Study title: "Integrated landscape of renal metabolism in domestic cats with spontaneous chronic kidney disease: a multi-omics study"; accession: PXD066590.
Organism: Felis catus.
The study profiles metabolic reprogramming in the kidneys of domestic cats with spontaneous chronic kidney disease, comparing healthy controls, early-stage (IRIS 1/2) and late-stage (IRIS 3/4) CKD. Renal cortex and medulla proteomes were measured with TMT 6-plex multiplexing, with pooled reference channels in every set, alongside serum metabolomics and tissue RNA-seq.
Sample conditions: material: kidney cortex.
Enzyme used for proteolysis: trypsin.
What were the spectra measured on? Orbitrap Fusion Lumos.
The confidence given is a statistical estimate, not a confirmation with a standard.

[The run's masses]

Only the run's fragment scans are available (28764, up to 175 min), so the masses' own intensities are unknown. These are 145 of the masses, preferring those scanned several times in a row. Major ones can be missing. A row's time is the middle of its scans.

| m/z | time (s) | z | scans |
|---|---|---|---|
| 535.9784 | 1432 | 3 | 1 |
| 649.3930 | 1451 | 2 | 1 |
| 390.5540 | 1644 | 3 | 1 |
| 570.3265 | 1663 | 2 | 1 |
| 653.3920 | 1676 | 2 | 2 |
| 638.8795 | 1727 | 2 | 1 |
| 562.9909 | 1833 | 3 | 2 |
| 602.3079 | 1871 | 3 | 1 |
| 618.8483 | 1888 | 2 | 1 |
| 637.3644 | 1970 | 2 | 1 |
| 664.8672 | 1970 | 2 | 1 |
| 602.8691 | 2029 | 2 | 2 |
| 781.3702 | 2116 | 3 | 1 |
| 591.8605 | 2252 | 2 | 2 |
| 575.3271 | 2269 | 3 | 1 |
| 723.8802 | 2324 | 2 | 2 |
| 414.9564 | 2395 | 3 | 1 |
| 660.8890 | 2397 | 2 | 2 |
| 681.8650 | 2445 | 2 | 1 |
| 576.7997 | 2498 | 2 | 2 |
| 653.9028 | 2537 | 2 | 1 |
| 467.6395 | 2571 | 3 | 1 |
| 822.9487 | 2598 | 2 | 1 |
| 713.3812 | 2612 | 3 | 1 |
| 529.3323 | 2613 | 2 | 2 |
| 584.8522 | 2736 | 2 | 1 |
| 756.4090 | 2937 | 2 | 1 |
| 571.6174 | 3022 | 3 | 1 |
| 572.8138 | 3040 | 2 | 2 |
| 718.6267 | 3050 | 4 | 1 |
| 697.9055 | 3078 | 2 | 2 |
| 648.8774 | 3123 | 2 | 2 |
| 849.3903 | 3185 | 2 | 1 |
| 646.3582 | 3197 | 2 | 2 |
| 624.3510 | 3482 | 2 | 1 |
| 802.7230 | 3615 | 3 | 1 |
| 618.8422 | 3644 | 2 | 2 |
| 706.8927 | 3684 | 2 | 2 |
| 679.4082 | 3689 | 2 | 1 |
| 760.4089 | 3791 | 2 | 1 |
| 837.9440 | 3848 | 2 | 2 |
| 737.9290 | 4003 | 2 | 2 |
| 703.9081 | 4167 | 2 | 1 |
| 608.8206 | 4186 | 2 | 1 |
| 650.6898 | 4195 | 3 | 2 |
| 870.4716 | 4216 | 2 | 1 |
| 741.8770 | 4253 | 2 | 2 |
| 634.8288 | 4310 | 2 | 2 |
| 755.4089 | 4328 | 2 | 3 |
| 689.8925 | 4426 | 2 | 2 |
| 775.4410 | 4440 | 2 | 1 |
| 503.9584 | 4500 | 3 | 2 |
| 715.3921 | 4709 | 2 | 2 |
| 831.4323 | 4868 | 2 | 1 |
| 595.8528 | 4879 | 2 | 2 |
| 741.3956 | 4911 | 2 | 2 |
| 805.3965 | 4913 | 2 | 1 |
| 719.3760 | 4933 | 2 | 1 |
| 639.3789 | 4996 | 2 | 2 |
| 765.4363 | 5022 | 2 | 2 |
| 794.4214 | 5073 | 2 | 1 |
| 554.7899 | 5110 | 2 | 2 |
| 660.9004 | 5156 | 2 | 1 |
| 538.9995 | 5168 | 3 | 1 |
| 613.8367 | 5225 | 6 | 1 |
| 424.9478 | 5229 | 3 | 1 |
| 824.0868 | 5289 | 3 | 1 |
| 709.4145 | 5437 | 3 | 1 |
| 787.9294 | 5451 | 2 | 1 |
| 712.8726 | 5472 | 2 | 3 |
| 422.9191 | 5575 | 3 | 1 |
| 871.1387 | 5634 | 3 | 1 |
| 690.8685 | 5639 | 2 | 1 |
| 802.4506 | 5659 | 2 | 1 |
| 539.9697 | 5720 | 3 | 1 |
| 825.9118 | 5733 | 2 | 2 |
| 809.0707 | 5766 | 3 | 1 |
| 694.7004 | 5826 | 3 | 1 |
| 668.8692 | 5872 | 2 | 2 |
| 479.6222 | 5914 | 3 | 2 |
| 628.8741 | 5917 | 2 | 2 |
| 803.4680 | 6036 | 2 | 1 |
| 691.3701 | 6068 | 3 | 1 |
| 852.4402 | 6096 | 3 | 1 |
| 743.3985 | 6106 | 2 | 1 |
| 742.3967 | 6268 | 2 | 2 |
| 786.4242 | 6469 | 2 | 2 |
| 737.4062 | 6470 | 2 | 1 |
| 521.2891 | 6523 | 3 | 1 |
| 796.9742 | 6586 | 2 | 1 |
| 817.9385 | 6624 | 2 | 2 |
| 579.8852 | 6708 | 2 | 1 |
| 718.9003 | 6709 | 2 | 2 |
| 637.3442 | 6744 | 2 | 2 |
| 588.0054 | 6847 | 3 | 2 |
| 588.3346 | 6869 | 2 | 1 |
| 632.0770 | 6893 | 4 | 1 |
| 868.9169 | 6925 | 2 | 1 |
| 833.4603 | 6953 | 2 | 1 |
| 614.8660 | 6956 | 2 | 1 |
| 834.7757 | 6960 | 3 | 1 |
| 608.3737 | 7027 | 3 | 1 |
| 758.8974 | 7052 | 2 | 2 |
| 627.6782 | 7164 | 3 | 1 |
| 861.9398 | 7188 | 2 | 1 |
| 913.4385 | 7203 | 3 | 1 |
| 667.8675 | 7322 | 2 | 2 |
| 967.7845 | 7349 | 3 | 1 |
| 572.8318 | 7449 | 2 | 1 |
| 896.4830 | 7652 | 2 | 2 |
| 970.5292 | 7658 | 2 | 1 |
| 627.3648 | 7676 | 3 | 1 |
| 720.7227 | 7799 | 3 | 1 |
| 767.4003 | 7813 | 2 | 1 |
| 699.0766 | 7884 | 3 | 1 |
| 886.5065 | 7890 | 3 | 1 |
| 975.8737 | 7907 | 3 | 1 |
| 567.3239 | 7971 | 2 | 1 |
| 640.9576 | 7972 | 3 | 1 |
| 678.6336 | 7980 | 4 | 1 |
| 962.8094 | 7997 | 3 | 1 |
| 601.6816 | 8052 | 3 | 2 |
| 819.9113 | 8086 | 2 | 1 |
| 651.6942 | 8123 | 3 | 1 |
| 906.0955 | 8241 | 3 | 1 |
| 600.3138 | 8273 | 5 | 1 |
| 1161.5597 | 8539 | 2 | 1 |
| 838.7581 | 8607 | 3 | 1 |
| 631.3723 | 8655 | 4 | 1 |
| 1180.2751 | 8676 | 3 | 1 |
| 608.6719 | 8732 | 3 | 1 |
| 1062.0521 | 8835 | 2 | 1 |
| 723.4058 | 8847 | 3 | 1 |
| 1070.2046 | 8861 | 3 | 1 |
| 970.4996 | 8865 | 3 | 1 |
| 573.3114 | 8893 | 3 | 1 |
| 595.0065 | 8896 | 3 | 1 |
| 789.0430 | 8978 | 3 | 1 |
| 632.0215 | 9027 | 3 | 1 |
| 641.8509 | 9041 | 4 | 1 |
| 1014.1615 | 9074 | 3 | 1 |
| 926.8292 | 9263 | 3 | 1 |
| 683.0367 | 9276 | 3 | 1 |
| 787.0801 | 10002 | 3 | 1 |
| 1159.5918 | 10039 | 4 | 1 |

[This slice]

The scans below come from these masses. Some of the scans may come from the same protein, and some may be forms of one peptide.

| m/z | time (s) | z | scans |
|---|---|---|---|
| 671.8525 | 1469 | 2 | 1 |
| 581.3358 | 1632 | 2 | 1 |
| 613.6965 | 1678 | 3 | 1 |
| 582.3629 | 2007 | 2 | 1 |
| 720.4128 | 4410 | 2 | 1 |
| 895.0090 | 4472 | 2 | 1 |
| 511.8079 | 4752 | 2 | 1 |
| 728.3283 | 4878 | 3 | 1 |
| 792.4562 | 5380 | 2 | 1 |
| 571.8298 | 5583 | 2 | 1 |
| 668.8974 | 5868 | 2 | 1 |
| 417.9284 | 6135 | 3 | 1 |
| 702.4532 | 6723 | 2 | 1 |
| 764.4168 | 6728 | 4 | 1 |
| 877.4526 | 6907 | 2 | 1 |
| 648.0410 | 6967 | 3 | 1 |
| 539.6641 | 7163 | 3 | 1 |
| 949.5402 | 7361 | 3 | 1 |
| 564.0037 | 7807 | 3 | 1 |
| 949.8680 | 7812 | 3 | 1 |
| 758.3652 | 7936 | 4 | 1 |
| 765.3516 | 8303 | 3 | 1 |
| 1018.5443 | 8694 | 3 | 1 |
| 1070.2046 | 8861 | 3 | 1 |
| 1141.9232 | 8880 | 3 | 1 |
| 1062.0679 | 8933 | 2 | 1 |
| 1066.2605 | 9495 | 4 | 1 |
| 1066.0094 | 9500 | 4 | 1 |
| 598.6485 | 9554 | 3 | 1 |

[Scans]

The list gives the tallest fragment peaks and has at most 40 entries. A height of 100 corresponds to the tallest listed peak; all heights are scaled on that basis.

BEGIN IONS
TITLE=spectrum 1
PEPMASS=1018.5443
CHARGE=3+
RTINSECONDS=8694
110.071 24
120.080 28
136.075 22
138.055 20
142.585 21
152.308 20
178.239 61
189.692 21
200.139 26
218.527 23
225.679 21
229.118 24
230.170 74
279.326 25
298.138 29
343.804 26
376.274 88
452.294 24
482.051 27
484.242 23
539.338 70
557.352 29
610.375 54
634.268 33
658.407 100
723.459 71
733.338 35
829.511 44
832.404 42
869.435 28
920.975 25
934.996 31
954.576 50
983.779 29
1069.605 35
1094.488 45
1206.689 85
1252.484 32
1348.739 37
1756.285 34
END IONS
Fragment matches: 120.08 Imm-F; 136.08 Imm-Y; 229.12 b2; 230.17 whole tag; 298.14 internal PAE; 376.27 y1; 484.24 b5; 539.34 y2; 610.38 y3; 723.46 y4; 954.58 b7; 1069.61 b8; 1206.69 y9
Sequence: DITGPLK[+229.1629]DPENFQYPAESVLAYK[+229.1629]
Confidence: 0.90
Other candidates: none found
Source protein: NAD(P)H dehydrogenase [quinone] 1 (NQO1, A0ABI7WB18)

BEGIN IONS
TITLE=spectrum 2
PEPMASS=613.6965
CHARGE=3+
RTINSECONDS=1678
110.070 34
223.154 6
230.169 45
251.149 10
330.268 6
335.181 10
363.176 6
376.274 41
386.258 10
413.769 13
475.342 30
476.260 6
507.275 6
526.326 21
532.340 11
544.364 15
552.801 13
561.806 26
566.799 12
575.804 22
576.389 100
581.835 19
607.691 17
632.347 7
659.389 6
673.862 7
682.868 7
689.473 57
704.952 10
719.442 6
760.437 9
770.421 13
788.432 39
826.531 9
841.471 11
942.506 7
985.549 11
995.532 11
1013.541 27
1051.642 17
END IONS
Fragment matches: 230.17 whole tag; 376.27 y1; 475.34 y2; 576.39 y3; 607.69 p-H2O^3; 632.35 b10^2; 673.86 b11-H2O^2; 682.87 b11^2
Sequence: [+229.1629]-SDRLAVGFSTTVK[+229.1629]
Confidence: 0.45
Other candidates: none found
Source protein: Neurexin 3 (NRXN3, A0ABI7Y8E1), if the peptide is right

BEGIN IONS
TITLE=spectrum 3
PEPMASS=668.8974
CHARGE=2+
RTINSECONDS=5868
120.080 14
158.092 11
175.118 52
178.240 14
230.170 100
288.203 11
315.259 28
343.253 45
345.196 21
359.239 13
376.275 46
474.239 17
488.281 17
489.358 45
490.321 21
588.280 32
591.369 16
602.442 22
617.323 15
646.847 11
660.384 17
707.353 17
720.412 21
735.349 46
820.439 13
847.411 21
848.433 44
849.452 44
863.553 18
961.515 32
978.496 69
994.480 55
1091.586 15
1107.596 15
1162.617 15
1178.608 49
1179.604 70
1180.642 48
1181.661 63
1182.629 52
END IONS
Fragment matches: 120.08 Imm-F; 230.17 whole tag; 345.20 b1; 376.28 y1; 474.24 b2; 489.36 y2; 588.28 b3; 602.44 y3; 660.38 p-NH3^2; 707.35 a4; 735.35 b4; 820.44 a5; 848.43 b5; 863.55 y5; 961.52 b6
Sequence: [+229.1629]-DENFILK[+229.1629]
Confidence: 0.99
Other candidates: none found
Source protein: Peptidyl-prolyl cis-trans isomerase A (PPIA, Q8HXS3)
Probable second peptide in the scan: [+229.1629]-LFTEEELAR, charge 2, m/z 668.87; its peaks: 175.12 y1; 359.24 y3; 488.28 y4; 490.32 b2; 591.37 b3; 617.32 y5; 720.41 b4; 847.41 y7; 849.45 b5; 978.50 b6; 994.48 y8; 1091.59 b7; 1162.62 b8

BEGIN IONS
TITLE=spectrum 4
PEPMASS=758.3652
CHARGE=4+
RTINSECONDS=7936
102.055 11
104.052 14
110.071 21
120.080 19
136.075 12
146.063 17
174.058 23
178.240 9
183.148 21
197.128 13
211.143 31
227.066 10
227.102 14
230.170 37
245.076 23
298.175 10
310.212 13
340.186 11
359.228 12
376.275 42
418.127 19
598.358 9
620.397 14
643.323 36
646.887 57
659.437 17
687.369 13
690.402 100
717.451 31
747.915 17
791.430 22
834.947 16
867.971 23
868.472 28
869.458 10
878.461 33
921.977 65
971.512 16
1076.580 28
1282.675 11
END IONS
Fragment matches: 102.06 Imm-E; 104.05 Imm-M; 120.08 Imm-F; 146.06 a1; 174.06 b1; 183.15 internal PL-CO; 211.14 internal PL; 227.07 internal ED-H2O; 230.17 whole tag; 245.08 internal ED; 298.18 internal SPL; 310.21 internal PLV; 359.23 y4^2; 376.28 y1; 418.13 b3; 598.36 y8^2; 620.40 y3; 646.89 y9^2; 690.40 y10^2; 717.45 y4; 747.92 y11^2; 791.43 y12^2; 834.95 y13^2; 869.46 y14-H2O^2; 878.46 y14^2; 921.98 y15^2; 971.51 y16^2; 1076.58 y18^2
Sequence: [+42.0106]-MEDMDQSPLVSSSSDSPPRPQPPFK[+229.1629]
Confidence: 0.99
Other candidates: none found
Source protein: Reticulon (RTN4, A0ABI7VS56)

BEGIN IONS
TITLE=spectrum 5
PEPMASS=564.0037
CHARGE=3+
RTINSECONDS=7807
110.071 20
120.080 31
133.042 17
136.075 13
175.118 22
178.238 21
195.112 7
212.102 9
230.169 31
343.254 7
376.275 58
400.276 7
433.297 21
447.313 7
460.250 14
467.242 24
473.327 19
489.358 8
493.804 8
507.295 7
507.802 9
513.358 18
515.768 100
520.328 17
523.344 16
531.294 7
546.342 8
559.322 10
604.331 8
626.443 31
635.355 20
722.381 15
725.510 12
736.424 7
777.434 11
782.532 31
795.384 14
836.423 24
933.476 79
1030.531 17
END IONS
Fragment matches: 133.04 Imm-C(cam); 230.17 whole tag; 376.28 y1; 400.28 b2; 433.30 y2; 513.36 b3; 520.33 y3; 626.44 b4; 635.36 y4; 725.51 b5; 782.53 b6; 795.38 y5
Sequence: [+229.1629]-AVLLVGLC[+57.0215]DSGK[+229.1629]
Confidence: 0.99
Other candidates: none found
Source protein: Signal recognition particle receptor subunit beta (SRPRB, A0ABI7XYM7)

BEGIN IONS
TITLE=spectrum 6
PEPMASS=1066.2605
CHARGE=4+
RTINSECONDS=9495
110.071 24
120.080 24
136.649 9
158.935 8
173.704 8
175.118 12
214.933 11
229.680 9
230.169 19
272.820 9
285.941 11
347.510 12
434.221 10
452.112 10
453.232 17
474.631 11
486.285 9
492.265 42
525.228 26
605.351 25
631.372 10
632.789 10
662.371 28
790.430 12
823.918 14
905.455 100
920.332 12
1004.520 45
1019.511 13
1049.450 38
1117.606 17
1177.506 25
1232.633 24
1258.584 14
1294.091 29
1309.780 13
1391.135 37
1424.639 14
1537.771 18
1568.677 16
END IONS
Fragment matches: 110.07 Imm-H; 120.08 Imm-F; 175.12 y1; 230.17 whole tag; 492.27 b2; 525.23 y8^2; 605.35 b3; 662.37 b4; 790.43 b5; 905.46 b6; 1004.52 b7; 1049.45 y8; 1117.61 b8; 1177.51 y9; 1232.63 b9; 1258.58 y20^2; 1294.09 y21^2; 1391.14 y23^2; 1537.77 b12; 1568.68 y12
Sequence: [+229.1629]-FDLGQDVIDFTGHALALYRTDDYLDQPC[+57.0215]C[+57.0215]ETINR picked at isotope +1
Confidence: 0.90
Other candidates: none found
Source protein: Rab GDP dissociation inhibitor (GDI2, A0ABI7Y7N5)

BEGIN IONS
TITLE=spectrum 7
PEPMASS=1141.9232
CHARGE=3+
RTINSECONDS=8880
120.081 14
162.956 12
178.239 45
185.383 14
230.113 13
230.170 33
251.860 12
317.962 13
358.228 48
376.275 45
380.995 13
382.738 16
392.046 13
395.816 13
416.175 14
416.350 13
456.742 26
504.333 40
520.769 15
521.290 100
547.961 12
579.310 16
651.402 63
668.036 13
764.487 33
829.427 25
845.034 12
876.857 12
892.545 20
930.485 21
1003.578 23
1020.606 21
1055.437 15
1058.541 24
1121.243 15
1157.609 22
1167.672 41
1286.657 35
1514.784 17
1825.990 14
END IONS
Fragment matches: 120.08 Imm-F; 230.11 internal TQ; 230.17 whole tag; 358.23 b1; 376.28 y1; 504.33 y2; 521.29 b2; 651.40 y3; 764.49 y4; 892.55 y5; 930.49 b6; 1003.58 y6-NH3; 1020.61 y6; 1058.54 b7; 1157.61 b8; 1167.67 y7; 1286.66 b9
Sequence: [+229.1629]-QYPPNTQVEVQNDGAESAVFQQLFQK[+229.1629]
Confidence: 0.99
Other candidates: none found
Source protein: Villin-1 (VIL1, A0ABI7YPH3)

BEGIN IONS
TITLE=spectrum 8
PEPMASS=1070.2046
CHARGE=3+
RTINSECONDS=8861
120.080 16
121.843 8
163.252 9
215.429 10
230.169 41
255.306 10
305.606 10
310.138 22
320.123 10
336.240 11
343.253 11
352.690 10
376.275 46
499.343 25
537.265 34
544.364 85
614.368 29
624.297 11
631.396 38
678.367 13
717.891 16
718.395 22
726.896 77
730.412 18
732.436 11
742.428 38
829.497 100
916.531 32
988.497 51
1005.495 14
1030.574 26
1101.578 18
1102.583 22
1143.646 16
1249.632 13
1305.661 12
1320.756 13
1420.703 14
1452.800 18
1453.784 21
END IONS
Fragment matches: 120.08 Imm-F; 230.17 whole tag; 310.14 internal PPD; 320.12 internal FGD; 343.25 b1; 376.28 y1; 499.34 b3; 537.27 internal PPDLN; 544.36 y3; 614.37 b4; 624.30 internal PPDLNS; 631.40 y4; 678.37 y11^2; 717.89 y12-H2O^2; 718.40 y12-H2O^2 13C; 726.90 y12^2; 732.44 y5; 742.43 b5; 829.50 y6; 916.53 y7; 988.50 b7; 1030.57 y8; 1101.58 b8; 1102.58 b8 13C; 1143.65 y9; 1305.66 b10; 1420.70 b11; 1452.80 y12
Sequence: [+229.1629]-LGVDQMDLFGDM[+15.9949]STPPDLNSPTSPAK[+229.1629] picked at isotope +1
Confidence: 0.99
Other candidates: none found
Source protein: a variant or close relative of PID domain-containing protein (DAB2, A0ABI8A4X8)

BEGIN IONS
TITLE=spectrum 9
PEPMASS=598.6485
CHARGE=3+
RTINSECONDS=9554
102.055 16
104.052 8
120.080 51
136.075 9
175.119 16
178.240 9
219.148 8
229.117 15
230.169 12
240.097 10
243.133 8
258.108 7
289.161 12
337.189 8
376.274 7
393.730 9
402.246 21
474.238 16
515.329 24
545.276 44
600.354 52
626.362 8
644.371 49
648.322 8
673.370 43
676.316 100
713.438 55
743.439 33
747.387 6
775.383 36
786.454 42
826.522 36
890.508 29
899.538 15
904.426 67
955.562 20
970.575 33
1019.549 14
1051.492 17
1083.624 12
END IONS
Fragment matches: 102.06 Imm-E; 104.05 Imm-M; 120.08 Imm-F; 175.12 y1; 229.12 internal VE; 230.17 whole tag; 243.13 internal EL; 289.16 y2; 402.25 y3; 474.24 b2; 515.33 y4; 545.28 b3; 626.36 y5-H2O; 644.37 y5; 648.32 a4; 676.32 b4; 743.44 y6; 747.39 a5; 775.38 b5; 890.51 y7; 904.43 b6; 1019.55 y8; 1051.49 b7
Sequence: [+229.1629]-EDAMVEFVELLNR
Confidence: 0.99
Other candidates: none found
Source protein: Acyl-CoA binding domain containing 3 (ACBD3, A0ABI7WT68)

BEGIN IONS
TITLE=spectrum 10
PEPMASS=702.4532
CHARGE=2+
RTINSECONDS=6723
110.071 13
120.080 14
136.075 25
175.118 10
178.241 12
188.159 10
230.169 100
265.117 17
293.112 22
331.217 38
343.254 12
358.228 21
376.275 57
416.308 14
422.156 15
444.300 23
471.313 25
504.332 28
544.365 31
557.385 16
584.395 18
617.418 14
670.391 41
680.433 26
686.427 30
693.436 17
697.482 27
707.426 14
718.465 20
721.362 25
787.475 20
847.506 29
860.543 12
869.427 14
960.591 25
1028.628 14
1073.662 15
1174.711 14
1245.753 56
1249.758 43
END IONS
Fragment matches: 136.08 Imm-Y; 230.17 whole tag; 358.23 b1; 376.28 y1; 471.31 b2; 544.37 y3; 584.40 b3; 697.48 b4; 707.43 y4; 860.54 b5; 1028.63 b7
Sequence: [+229.1629]-QLLLYPAK[+229.1629]
Confidence: 0.90
Other candidates: none found
Source protein: Coronin (LOC101093982, A0ABI7WHQ9)
Probable second peptide in the scan: [+229.1629]-TLLETLQK[+229.1629], charge 2, m/z 702.45; its peaks: 444.30 b2; 504.33 y2; 557.39 b3; 617.42 y3; 686.43 b4; 718.47 y4; 787.48 b5; 847.51 y5; 960.59 y6

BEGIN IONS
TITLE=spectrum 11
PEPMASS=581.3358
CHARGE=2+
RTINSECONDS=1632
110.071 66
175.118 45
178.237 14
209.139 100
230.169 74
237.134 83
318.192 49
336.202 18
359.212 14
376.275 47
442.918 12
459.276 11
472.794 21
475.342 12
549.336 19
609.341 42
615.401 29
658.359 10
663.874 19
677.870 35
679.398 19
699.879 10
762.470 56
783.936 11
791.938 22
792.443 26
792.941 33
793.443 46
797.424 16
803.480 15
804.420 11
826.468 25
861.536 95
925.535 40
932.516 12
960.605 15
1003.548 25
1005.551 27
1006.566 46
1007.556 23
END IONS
Fragment matches: 110.07 Imm-H; 209.14 a2; 230.17 whole tag; 237.13 b2; 318.19 b3-H2O; 336.20 b3; 376.28 y1; 475.34 y2; 549.34 p-CH4SO^2; 615.40 y4-CH4SO; 679.40 y4; 762.47 y5-CH4SO; 826.47 y5; 861.54 y6-CH4SO; 925.54 y6; 960.61 y7-CH4SO
Sequence: HVVFGM[+15.9949]VK[+229.1629]
Confidence: 0.99
Other candidates: none found
Source protein: Peptidyl-prolyl cis-trans isomerase A (PPIA, Q8HXS3)

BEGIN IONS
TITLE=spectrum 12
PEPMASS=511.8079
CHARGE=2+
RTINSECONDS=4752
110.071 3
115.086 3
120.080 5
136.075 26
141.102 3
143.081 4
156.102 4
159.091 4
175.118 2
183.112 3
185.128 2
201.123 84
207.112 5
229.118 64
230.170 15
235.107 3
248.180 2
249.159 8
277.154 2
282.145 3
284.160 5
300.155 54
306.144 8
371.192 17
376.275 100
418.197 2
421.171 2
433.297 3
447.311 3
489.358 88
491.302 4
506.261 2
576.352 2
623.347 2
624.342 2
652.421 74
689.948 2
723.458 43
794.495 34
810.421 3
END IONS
Fragment matches: 115.09 internal AA-CO; 136.08 Imm-Y; 143.08 internal AA; 185.13 internal IA; 201.12 a2; 207.11 internal AY-CO; 229.12 b2; 230.17 whole tag; 235.11 internal AY; 249.16 internal YI-CO; 277.15 internal YI; 282.15 b3-H2O; 300.16 b3; 306.14 internal AAY; 371.19 b4; 376.28 y1; 489.36 y2; 652.42 y3; 723.46 y4; 794.50 y5
Sequence: DIAAYIK[+229.1629]
Confidence: 0.98
Other candidates: none found
Source protein: Dynein light chain (A0ABI7ZLH7)

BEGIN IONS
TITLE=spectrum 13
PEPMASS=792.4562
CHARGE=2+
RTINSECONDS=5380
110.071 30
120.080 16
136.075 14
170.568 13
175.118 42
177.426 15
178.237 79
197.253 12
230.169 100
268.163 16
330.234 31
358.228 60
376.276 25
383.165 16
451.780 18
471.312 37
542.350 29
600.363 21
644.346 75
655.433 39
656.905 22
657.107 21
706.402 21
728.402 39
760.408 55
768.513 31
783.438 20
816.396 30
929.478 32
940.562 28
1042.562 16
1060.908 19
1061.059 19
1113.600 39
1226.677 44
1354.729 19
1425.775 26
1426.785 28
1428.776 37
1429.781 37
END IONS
Fragment matches: 175.12 y1; 230.17 whole tag; 330.23 a1; 358.23 b1; 471.31 b2; 542.35 b3; 644.35 y5; 655.43 b4; 768.51 b5; 816.40 y7; 929.48 y8; 940.56 b7; 1042.56 y9; 1113.60 y10; 1226.68 y11
Sequence: [+229.1629]-QLAIIGDNINQR
Confidence: 0.99
Other candidates: none found
Source protein: BCL2 antagonist/killer 1 (BAK1, A0ABI7ZYD8)

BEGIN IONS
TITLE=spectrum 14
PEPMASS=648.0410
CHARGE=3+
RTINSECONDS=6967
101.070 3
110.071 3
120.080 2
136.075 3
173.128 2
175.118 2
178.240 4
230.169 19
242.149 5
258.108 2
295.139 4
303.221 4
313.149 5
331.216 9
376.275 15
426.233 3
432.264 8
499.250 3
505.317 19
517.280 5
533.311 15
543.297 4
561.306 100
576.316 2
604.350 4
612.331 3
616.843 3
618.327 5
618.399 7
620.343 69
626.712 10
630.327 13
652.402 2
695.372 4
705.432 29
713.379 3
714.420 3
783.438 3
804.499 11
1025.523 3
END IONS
Fragment matches: 101.07 Imm-Q; 230.17 whole tag; 242.15 b2; 295.14 internal PSQ-H2O; 313.15 internal PSQ; 376.28 y1; 426.23 internal PSQI; 499.25 b4; 505.32 y2; 612.33 b5; 618.40 y3; 695.37 b6-H2O; 705.43 y4; 713.38 b6; 804.50 y5; 1025.52 b9
Sequence: IQEQLTPSQIVSLEK[+229.1629]
Confidence: 0.99
Other candidates: none found
Source protein: Transcription factor A, mitochondrial (TFAM, A0ABI7ZCS7)

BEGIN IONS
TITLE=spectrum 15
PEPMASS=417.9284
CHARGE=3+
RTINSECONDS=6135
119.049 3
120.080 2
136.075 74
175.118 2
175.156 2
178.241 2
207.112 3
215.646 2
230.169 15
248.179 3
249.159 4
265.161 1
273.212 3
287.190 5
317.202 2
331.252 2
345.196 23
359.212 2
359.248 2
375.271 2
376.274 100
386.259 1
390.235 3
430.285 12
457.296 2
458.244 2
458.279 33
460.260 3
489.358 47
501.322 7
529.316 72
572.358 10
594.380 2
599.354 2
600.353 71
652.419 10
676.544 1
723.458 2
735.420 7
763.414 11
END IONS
Compared with scan 12, the neutral mass is about 229.16 Da heavier. Recurring here: that scan's y1, y2, y3 and y4. Moved by the same mass: that scan's b2 to 458.28, b3 to 529.32, b4 to 600.35.
Fragment matches: 136.08 Imm-Y; 230.17 whole tag; 317.20 a1; 345.20 b1; 359.25 y1-NH3; 376.27 y1; 430.29 a2; 458.28 b2; 489.36 y2; 501.32 a3; 529.32 b3; 572.36 a4; 600.35 b4; 652.42 y3; 723.46 y4; 735.42 a5; 763.41 b5
Sequence: [+229.1629]-DIAAYIK[+229.1629]
Confidence: 0.99
Other candidates: none found
Source protein: Dynein light chain (A0ABI7ZLH7)

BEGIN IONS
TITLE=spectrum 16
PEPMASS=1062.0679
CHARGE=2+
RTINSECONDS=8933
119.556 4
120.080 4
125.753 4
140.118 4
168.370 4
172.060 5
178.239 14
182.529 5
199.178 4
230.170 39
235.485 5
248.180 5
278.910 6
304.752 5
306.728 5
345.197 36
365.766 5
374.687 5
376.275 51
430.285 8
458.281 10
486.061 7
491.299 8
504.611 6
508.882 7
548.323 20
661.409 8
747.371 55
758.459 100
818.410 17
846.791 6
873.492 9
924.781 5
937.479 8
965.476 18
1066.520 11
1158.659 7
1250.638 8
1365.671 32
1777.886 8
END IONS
Fragment matches: 120.08 Imm-F; 230.17 whole tag; 345.20 b1; 376.28 y1; 430.29 a2; 458.28 b2; 491.30 y2; 548.32 y3; 661.41 y4; 747.37 b5; 758.46 y5; 818.41 b6; 873.49 y6; 937.48 a7; 965.48 b7; 1066.52 b8; 1158.66 y9; 1250.64 b10; 1365.67 b11
Sequence: [+229.1629]-DISSDAFTALDPLGDK[+229.1629]
Confidence: 0.99
Other candidates: none found
Source protein: PID domain-containing protein (DAB2, A0ABI8A4X8)

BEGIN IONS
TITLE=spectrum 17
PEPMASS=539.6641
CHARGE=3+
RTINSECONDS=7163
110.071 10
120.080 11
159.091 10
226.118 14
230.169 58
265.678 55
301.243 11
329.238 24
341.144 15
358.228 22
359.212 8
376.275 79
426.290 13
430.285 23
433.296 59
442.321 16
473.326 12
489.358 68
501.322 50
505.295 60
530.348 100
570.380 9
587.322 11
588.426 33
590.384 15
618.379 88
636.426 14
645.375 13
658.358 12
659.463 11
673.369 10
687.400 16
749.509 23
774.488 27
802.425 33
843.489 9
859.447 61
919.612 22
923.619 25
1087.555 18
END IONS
Fragment matches: nothing assigned
Sequence: no reliable match

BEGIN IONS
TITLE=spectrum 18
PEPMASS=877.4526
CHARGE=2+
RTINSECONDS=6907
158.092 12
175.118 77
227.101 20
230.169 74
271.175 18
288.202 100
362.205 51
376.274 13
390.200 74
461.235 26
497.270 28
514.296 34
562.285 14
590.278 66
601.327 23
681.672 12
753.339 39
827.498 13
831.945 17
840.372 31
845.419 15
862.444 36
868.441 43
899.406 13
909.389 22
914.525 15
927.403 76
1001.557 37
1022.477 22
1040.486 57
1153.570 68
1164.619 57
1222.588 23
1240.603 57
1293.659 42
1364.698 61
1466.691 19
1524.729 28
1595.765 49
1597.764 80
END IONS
Fragment matches: 158.09 y1-NH3; 175.12 y1; 227.10 internal PE; 230.17 whole tag; 271.18 y2-NH3; 288.20 y2; 362.21 a1; 390.20 b1; 461.24 b2; 497.27 y4-NH3; 514.30 y4; 562.29 a3; 590.28 b3; 601.33 y5; 753.34 b4; 827.50 y7; 840.37 b5; 868.44 p-H2O^2; 899.41 a6; 909.39 b6-H2O; 914.53 y8; 927.40 b6; 1001.56 y9; 1022.48 b7-H2O; 1040.49 b7; 1153.57 b8; 1164.62 y10; 1222.59 b9-H2O; 1240.60 b9; 1293.66 y11; 1364.70 y12; 1466.69 b11
Sequence: [+229.1629]-C[+57.0215]AEYSSLLSPELR
Confidence: 0.99
Other candidates: none found
Source protein: ADP-ribosyl cyclase/cyclic ADP-ribose hydrolase (BST1, A0ABI7YJ19)

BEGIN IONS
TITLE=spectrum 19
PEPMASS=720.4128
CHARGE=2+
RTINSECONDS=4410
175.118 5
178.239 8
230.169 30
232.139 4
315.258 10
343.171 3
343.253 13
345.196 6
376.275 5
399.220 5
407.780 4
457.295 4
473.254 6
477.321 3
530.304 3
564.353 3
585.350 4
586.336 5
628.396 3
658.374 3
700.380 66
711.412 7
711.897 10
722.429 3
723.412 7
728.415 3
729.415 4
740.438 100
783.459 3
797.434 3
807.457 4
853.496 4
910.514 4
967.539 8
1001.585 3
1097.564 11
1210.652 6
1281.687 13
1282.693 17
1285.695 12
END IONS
Fragment matches: 175.12 y1; 230.17 whole tag; 232.14 y2; 315.26 a1; 343.17 y3-NH3; 343.25 b1; 457.30 b2; 530.30 y5; 585.35 b3; 700.38 b4; 711.90 p-NH3^2; 723.41 y7-NH3; 740.44 y7; 797.43 b5; 910.51 b6; 967.54 b7; 1097.56 y10
Sequence: [+229.1629]-INQDPLGIQGR
Confidence: 0.99
Other candidates: none found
Source protein: Alpha-galactosidase (NAGA, A0ABI7ZHI5)

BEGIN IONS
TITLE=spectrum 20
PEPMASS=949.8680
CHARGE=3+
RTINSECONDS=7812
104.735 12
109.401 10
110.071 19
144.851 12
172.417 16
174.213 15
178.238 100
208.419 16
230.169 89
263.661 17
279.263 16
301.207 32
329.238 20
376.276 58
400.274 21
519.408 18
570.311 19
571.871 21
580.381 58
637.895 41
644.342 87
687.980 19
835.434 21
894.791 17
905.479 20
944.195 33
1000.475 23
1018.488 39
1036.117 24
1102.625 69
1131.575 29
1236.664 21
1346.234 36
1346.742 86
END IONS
Fragment matches: 230.17 whole tag; 301.21 b1; 376.28 y1; 400.27 b2; 571.87 y6-NH3^2; 580.38 y6^2; 637.90 y7^2; 644.34 b4; 944.20 p-NH3^3; 1000.48 b8-H2O; 1018.49 b8; 1102.63 y16^2; 1131.58 b9; 1236.66 b19^2
Sequence: [+229.1629]-AVEN[+0.9840]GSETLLTLDDQANK[+229.1629]LK[+229.1629]
Confidence: 0.90
Other candidates: none found
Source protein: PID domain-containing protein (DAB2, A0ABI8A4X8)

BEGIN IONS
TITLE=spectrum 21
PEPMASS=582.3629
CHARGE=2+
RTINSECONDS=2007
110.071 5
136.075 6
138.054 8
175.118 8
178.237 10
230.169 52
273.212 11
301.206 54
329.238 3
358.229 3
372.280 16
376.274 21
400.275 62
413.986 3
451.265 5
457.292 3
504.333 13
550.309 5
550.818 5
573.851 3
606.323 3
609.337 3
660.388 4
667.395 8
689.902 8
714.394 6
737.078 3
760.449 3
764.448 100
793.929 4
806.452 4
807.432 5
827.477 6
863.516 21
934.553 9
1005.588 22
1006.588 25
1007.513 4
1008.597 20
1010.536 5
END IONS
Fragment matches: nothing assigned
Sequence: unknown

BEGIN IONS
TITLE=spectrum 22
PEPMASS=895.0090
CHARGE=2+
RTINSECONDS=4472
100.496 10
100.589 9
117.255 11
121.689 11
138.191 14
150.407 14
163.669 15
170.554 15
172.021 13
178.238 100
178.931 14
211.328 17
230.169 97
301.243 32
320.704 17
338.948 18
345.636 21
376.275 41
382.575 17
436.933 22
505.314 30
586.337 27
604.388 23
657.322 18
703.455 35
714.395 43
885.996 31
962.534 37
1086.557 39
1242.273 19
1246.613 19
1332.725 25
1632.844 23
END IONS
Fragment matches: 230.17 whole tag; 301.24 a1; 376.28 y1; 505.31 y2; 586.34 b3; 604.39 y3; 703.46 y4; 714.40 b4; 886.00 p-H2O^2; 962.53 y7; 1086.56 b8; 1332.73 y10
Sequence: [+229.1629]-VQEQLGSDVVEK[+229.1629]
Confidence: 0.99
Other candidates: none found
Source protein: Phosphomannomutase (PMM2, A0ABI7WP65)

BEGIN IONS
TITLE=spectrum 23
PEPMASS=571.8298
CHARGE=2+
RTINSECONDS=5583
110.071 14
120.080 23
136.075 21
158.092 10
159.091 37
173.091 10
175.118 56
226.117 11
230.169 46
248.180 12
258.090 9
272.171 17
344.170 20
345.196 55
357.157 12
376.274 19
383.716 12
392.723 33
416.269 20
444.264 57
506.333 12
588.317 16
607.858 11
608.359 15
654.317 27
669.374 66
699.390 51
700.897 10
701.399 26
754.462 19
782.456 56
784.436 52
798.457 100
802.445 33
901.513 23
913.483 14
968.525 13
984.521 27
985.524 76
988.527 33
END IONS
Fragment matches: 158.09 y1-NH3; 159.09 Imm-W; 175.12 y1; 226.12 internal PQ; 230.17 whole tag; 344.17 y2-NH3; 345.20 b1; 416.27 a2; 444.26 b2; 669.37 b4; 699.39 y5; 754.46 a5; 782.46 b5; 798.46 y6
Sequence: [+229.1629]-DVPQLWR
Confidence: 0.98
Other candidates: none found
Source protein: Solute carrier family 26 member 1 (SLC26A1, A0ABI7VVQ9)

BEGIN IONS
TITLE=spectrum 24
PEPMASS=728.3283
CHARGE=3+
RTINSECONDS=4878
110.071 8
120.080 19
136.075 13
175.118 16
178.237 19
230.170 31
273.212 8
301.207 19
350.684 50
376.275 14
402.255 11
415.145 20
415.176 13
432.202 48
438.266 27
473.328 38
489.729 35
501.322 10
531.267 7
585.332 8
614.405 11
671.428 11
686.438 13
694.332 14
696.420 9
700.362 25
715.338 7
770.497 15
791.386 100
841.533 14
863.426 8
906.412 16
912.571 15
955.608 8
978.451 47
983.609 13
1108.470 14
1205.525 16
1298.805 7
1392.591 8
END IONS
Fragment matches: 110.07 Imm-H; 120.08 Imm-F; 136.08 Imm-Y; 175.12 y1; 230.17 whole tag; 273.21 a1; 301.21 b1; 350.68 b4^2; 415.15 internal DPSD; 415.18 y3-NH3; 432.20 y3; 438.27 b2; 489.73 b6^2; 531.27 y4; 585.33 b3; 694.33 y5; 700.36 b4; 791.39 y6; 863.43 b5; 906.41 y7; 978.45 b6; 1108.47 y9; 1205.53 y10; 1392.59 b10
Sequence: [+229.1629]-AHFDYDPSDDPYVPC[+57.0215]R
Confidence: 0.99
Other candidates: none found
Source protein: Protein PALS1 (PALS1, A0ABI8AA53)

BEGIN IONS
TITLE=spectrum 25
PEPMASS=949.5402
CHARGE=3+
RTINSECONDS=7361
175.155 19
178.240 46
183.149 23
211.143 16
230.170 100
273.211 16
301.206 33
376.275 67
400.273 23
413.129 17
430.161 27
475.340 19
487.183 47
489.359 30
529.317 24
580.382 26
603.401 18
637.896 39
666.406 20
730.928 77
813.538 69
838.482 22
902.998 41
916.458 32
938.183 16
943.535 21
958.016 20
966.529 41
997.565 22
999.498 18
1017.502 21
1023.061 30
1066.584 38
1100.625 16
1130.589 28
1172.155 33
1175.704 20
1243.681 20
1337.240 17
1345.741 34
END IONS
Compared with scan 20, the neutral mass is about 0.98 Da lighter. The peaks in common include that scan's b1, b2, y1, y6^2 and y7^2. Shifted by that mass: that scan's b8 to 1017.50, b9 to 1130.59.
Fragment matches: 230.17 whole tag; 273.21 a1; 301.21 b1; 376.28 y1; 400.27 b2; 489.36 y2; 529.32 b3; 580.38 y6^2; 637.90 y7^2; 916.46 b7; 943.54 p-H2O^3; 999.50 b8-H2O; 1017.50 b8; 1130.59 b9; 1243.68 b10
Sequence: [+229.1629]-AVENGSETLLTLDDQANK[+229.1629]LK[+229.1629]
Confidence: 0.98
Other candidates: none found
Source protein: PID domain-containing protein (DAB2, A0ABI8A4X8)

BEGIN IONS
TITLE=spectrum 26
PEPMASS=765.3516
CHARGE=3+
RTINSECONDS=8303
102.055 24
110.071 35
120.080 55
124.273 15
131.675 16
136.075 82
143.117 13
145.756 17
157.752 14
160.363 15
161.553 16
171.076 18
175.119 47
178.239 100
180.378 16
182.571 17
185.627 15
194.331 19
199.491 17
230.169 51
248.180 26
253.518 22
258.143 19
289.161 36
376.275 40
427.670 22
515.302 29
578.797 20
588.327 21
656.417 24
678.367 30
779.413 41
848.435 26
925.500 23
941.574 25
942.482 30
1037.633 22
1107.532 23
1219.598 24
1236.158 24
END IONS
Fragment matches: 136.08 Imm-Y; 175.12 y1; 230.17 whole tag; 289.16 y3; 515.30 b3; 588.33 y5; 678.37 b4; 779.41 b5; 942.48 b6
Sequence: [+229.1629]-DLGYTYLNM[+15.9949]DDC[+57.0215]WIGGR
Confidence: 0.90
Other candidates: none found
Source protein: Alpha-galactosidase (NAGA, A0ABI7ZHI5)

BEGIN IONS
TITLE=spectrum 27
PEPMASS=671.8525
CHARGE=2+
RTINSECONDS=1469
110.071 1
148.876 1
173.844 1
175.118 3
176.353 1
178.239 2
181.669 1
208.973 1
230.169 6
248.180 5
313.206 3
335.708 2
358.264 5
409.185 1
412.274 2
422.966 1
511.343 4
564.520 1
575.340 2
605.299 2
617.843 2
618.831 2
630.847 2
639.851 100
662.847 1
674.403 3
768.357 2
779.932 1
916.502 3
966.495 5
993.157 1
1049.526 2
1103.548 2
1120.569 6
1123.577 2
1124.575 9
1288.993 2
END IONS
Fragment matches: 175.12 y1; 230.17 whole tag; 412.27 b2-CH4SO; 511.34 b3-CH4SO; 575.34 b3; 605.30 y6; 639.85 p-CH4SO^2; 662.85 p-H2O^2; 674.40 b4-CH4SO; 768.36 y7; 916.50 b7-CH4SO; 966.50 y9
Sequence: [+229.1629]-M[+15.9949]VVYQGGTSR
Confidence: 0.90
Other candidates: none found
Source protein: Villin-1 (VIL1, A0ABI7YPH3)

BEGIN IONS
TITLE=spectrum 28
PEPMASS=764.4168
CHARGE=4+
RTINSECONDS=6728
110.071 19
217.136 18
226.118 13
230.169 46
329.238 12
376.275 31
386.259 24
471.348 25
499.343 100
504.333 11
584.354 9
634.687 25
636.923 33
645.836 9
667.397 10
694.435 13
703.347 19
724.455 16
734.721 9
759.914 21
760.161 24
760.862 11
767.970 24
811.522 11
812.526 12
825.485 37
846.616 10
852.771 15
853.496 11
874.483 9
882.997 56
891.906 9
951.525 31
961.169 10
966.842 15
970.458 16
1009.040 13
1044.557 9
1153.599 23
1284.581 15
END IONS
Fragment matches: 110.07 Imm-H; 226.12 internal PQ; 230.17 whole tag; 329.24 b1; 376.28 y1; 386.26 b2; 471.35 a3; 499.34 b3; 634.69 y12^3; 636.92 y7^2; 645.84 b10^2; 694.44 y8^2; 703.35 b11^2; 724.46 b5; 734.72 y15^3; 759.91 p-H2O^4; 760.16 p-NH3^4; 760.86 b12^2; 767.97 y9^2; 825.49 y10^2; 846.62 y3; 852.77 y18^3; 853.50 b6; 874.48 y11-NH3^2; 883.00 y11^2; 891.91 b14^2; 951.53 y12^2; 1009.04 y13^2; 1044.56 y14^2; 1153.60 b9
Sequence: [+229.1629]-VGIPQENADHDDFDANQLLK[+229.1629]K[+229.1629]
Confidence: 0.99
Other candidates: none found
Source protein: PID domain-containing protein (DAB2, A0ABI8A4X8)

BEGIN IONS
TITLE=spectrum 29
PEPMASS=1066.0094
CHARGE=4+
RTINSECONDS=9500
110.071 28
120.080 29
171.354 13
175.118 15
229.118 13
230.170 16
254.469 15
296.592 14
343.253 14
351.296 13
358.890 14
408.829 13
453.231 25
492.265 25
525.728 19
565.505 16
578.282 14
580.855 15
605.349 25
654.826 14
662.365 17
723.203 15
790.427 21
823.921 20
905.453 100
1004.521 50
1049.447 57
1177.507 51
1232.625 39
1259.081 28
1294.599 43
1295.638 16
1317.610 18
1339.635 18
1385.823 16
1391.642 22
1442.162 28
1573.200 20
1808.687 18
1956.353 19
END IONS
Fragment matches: 110.07 Imm-H; 120.08 Imm-F; 175.12 y1; 229.12 internal DL; 230.17 whole tag; 492.27 b2; 605.35 b3; 662.37 b4; 790.43 b5; 905.45 b6; 1004.52 b7; 1049.45 y8; 1177.51 y9; 1232.63 b9
Sequence: [+229.1629]-FDLGQDVIDFTGHALALYRTDDYLDQPC[+57.0215]C[+57.0215]ETINR
Confidence: 0.90
Other candidates: none found
Source protein: Rab GDP dissociation inhibitor (GDI2, A0ABI7Y7N5)

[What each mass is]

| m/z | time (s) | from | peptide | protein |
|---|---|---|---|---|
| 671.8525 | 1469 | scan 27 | [+229.1629]-M[+15.9949]VVYQGGTSR | VIL1 |
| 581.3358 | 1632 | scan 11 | HVVFGM[+15.9949]VK[+229.1629] | PPIA |
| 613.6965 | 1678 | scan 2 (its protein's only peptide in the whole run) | [+229.1629]-SDRLAVGFSTTVK[+229.1629] (only a guess) | NRXN3, if the peptide is right (rests on one peptide) |
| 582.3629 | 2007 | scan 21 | unknown | - |
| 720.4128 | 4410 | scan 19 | [+229.1629]-INQDPLGIQGR | NAGA |
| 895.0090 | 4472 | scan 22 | [+229.1629]-VQEQLGSDVVEK[+229.1629] | PMM2 |
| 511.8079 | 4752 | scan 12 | DIAAYIK[+229.1629] | Dynein light chain (A0ABI7ZLH7) |
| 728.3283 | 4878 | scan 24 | [+229.1629]-AHFDYDPSDDPYVPC[+57.0215]R | PALS1 |
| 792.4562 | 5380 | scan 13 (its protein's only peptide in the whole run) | [+229.1629]-QLAIIGDNINQR | BAK1 (rests on one peptide) |
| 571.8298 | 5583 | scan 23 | [+229.1629]-DVPQLWR | SLC26A1 |
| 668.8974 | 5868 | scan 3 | [+229.1629]-DENFILK[+229.1629] | PPIA |
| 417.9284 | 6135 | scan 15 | [+229.1629]-DIAAYIK[+229.1629] | Dynein light chain (A0ABI7ZLH7) |
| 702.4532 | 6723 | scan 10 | [+229.1629]-QLLLYPAK[+229.1629] | Coronin (A0ABI7WHQ9) |
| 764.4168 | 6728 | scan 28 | [+229.1629]-VGIPQENADHDDFDANQLLK[+229.1629]K[+229.1629] | DAB2 |
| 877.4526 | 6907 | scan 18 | [+229.1629]-C[+57.0215]AEYSSLLSPELR | BST1 |
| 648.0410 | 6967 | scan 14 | IQEQLTPSQIVSLEK[+229.1629] | TFAM |
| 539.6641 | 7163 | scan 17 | unknown | - |
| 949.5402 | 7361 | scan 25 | [+229.1629]-AVENGSETLLTLDDQANK[+229.1629]LK[+229.1629] | DAB2 |
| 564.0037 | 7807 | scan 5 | [+229.1629]-AVLLVGLC[+57.0215]DSGK[+229.1629] | SRPRB |
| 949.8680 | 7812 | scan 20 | [+229.1629]-AVEN[+0.9840]GSETLLTLDDQANK[+229.1629]LK[+229.1629] | DAB2 |
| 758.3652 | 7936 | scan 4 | [+42.0106]-MEDMDQSPLVSSSSDSPPRPQPPFK[+229.1629] | RTN4 |
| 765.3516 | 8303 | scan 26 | [+229.1629]-DLGYTYLNM[+15.9949]DDC[+57.0215]WIGGR | NAGA |
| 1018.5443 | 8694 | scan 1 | DITGPLK[+229.1629]DPENFQYPAESVLAYK[+229.1629] | NQO1 |
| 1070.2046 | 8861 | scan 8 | [+229.1629]-LGVDQMDLFGDM[+15.9949]STPPDLNSPTSPAK[+229.1629] picked at isotope +1 | a variant or close relative of DAB2 |
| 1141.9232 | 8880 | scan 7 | [+229.1629]-QYPPNTQVEVQNDGAESAVFQQLFQK[+229.1629] | VIL1 |
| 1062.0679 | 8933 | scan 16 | [+229.1629]-DISSDAFTALDPLGDK[+229.1629] | DAB2 |
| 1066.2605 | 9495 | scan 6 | [+229.1629]-FDLGQDVIDFTGHALALYRTDDYLDQPC[+57.0215]C[+57.0215]ETINR picked at isotope +1 | GDI2 |
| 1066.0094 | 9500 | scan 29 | [+229.1629]-FDLGQDVIDFTGHALALYRTDDYLDQPC[+57.0215]C[+57.0215]ETINR | GDI2 |
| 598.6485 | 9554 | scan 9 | [+229.1629]-EDAMVEFVELLNR | ACBD3 |

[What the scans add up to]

- Scans 3 and 11: 2 peptides of Peptidyl-prolyl cis-trans isomerase A (PPIA, Q8HXS3). These scans cover residues 85-91 and 126-133 of its 164 residues.
- Scans 7 and 27: 2 peptides of Villin-1 (VIL1, A0ABI7YPH3). These scans cover residues 323-348 and 496-505 of its 827 residues.
- Scans 8, 16, 20, 25 and 28: 4 peptides of PID domain-containing protein (DAB2, A0ABI8A4X8) or of its close relatives.
- Scans 19 and 26: 2 peptides of Alpha-galactosidase (NAGA, A0ABI7ZHI5). These scans cover residues 69-85 and 305-315 of its 420 residues.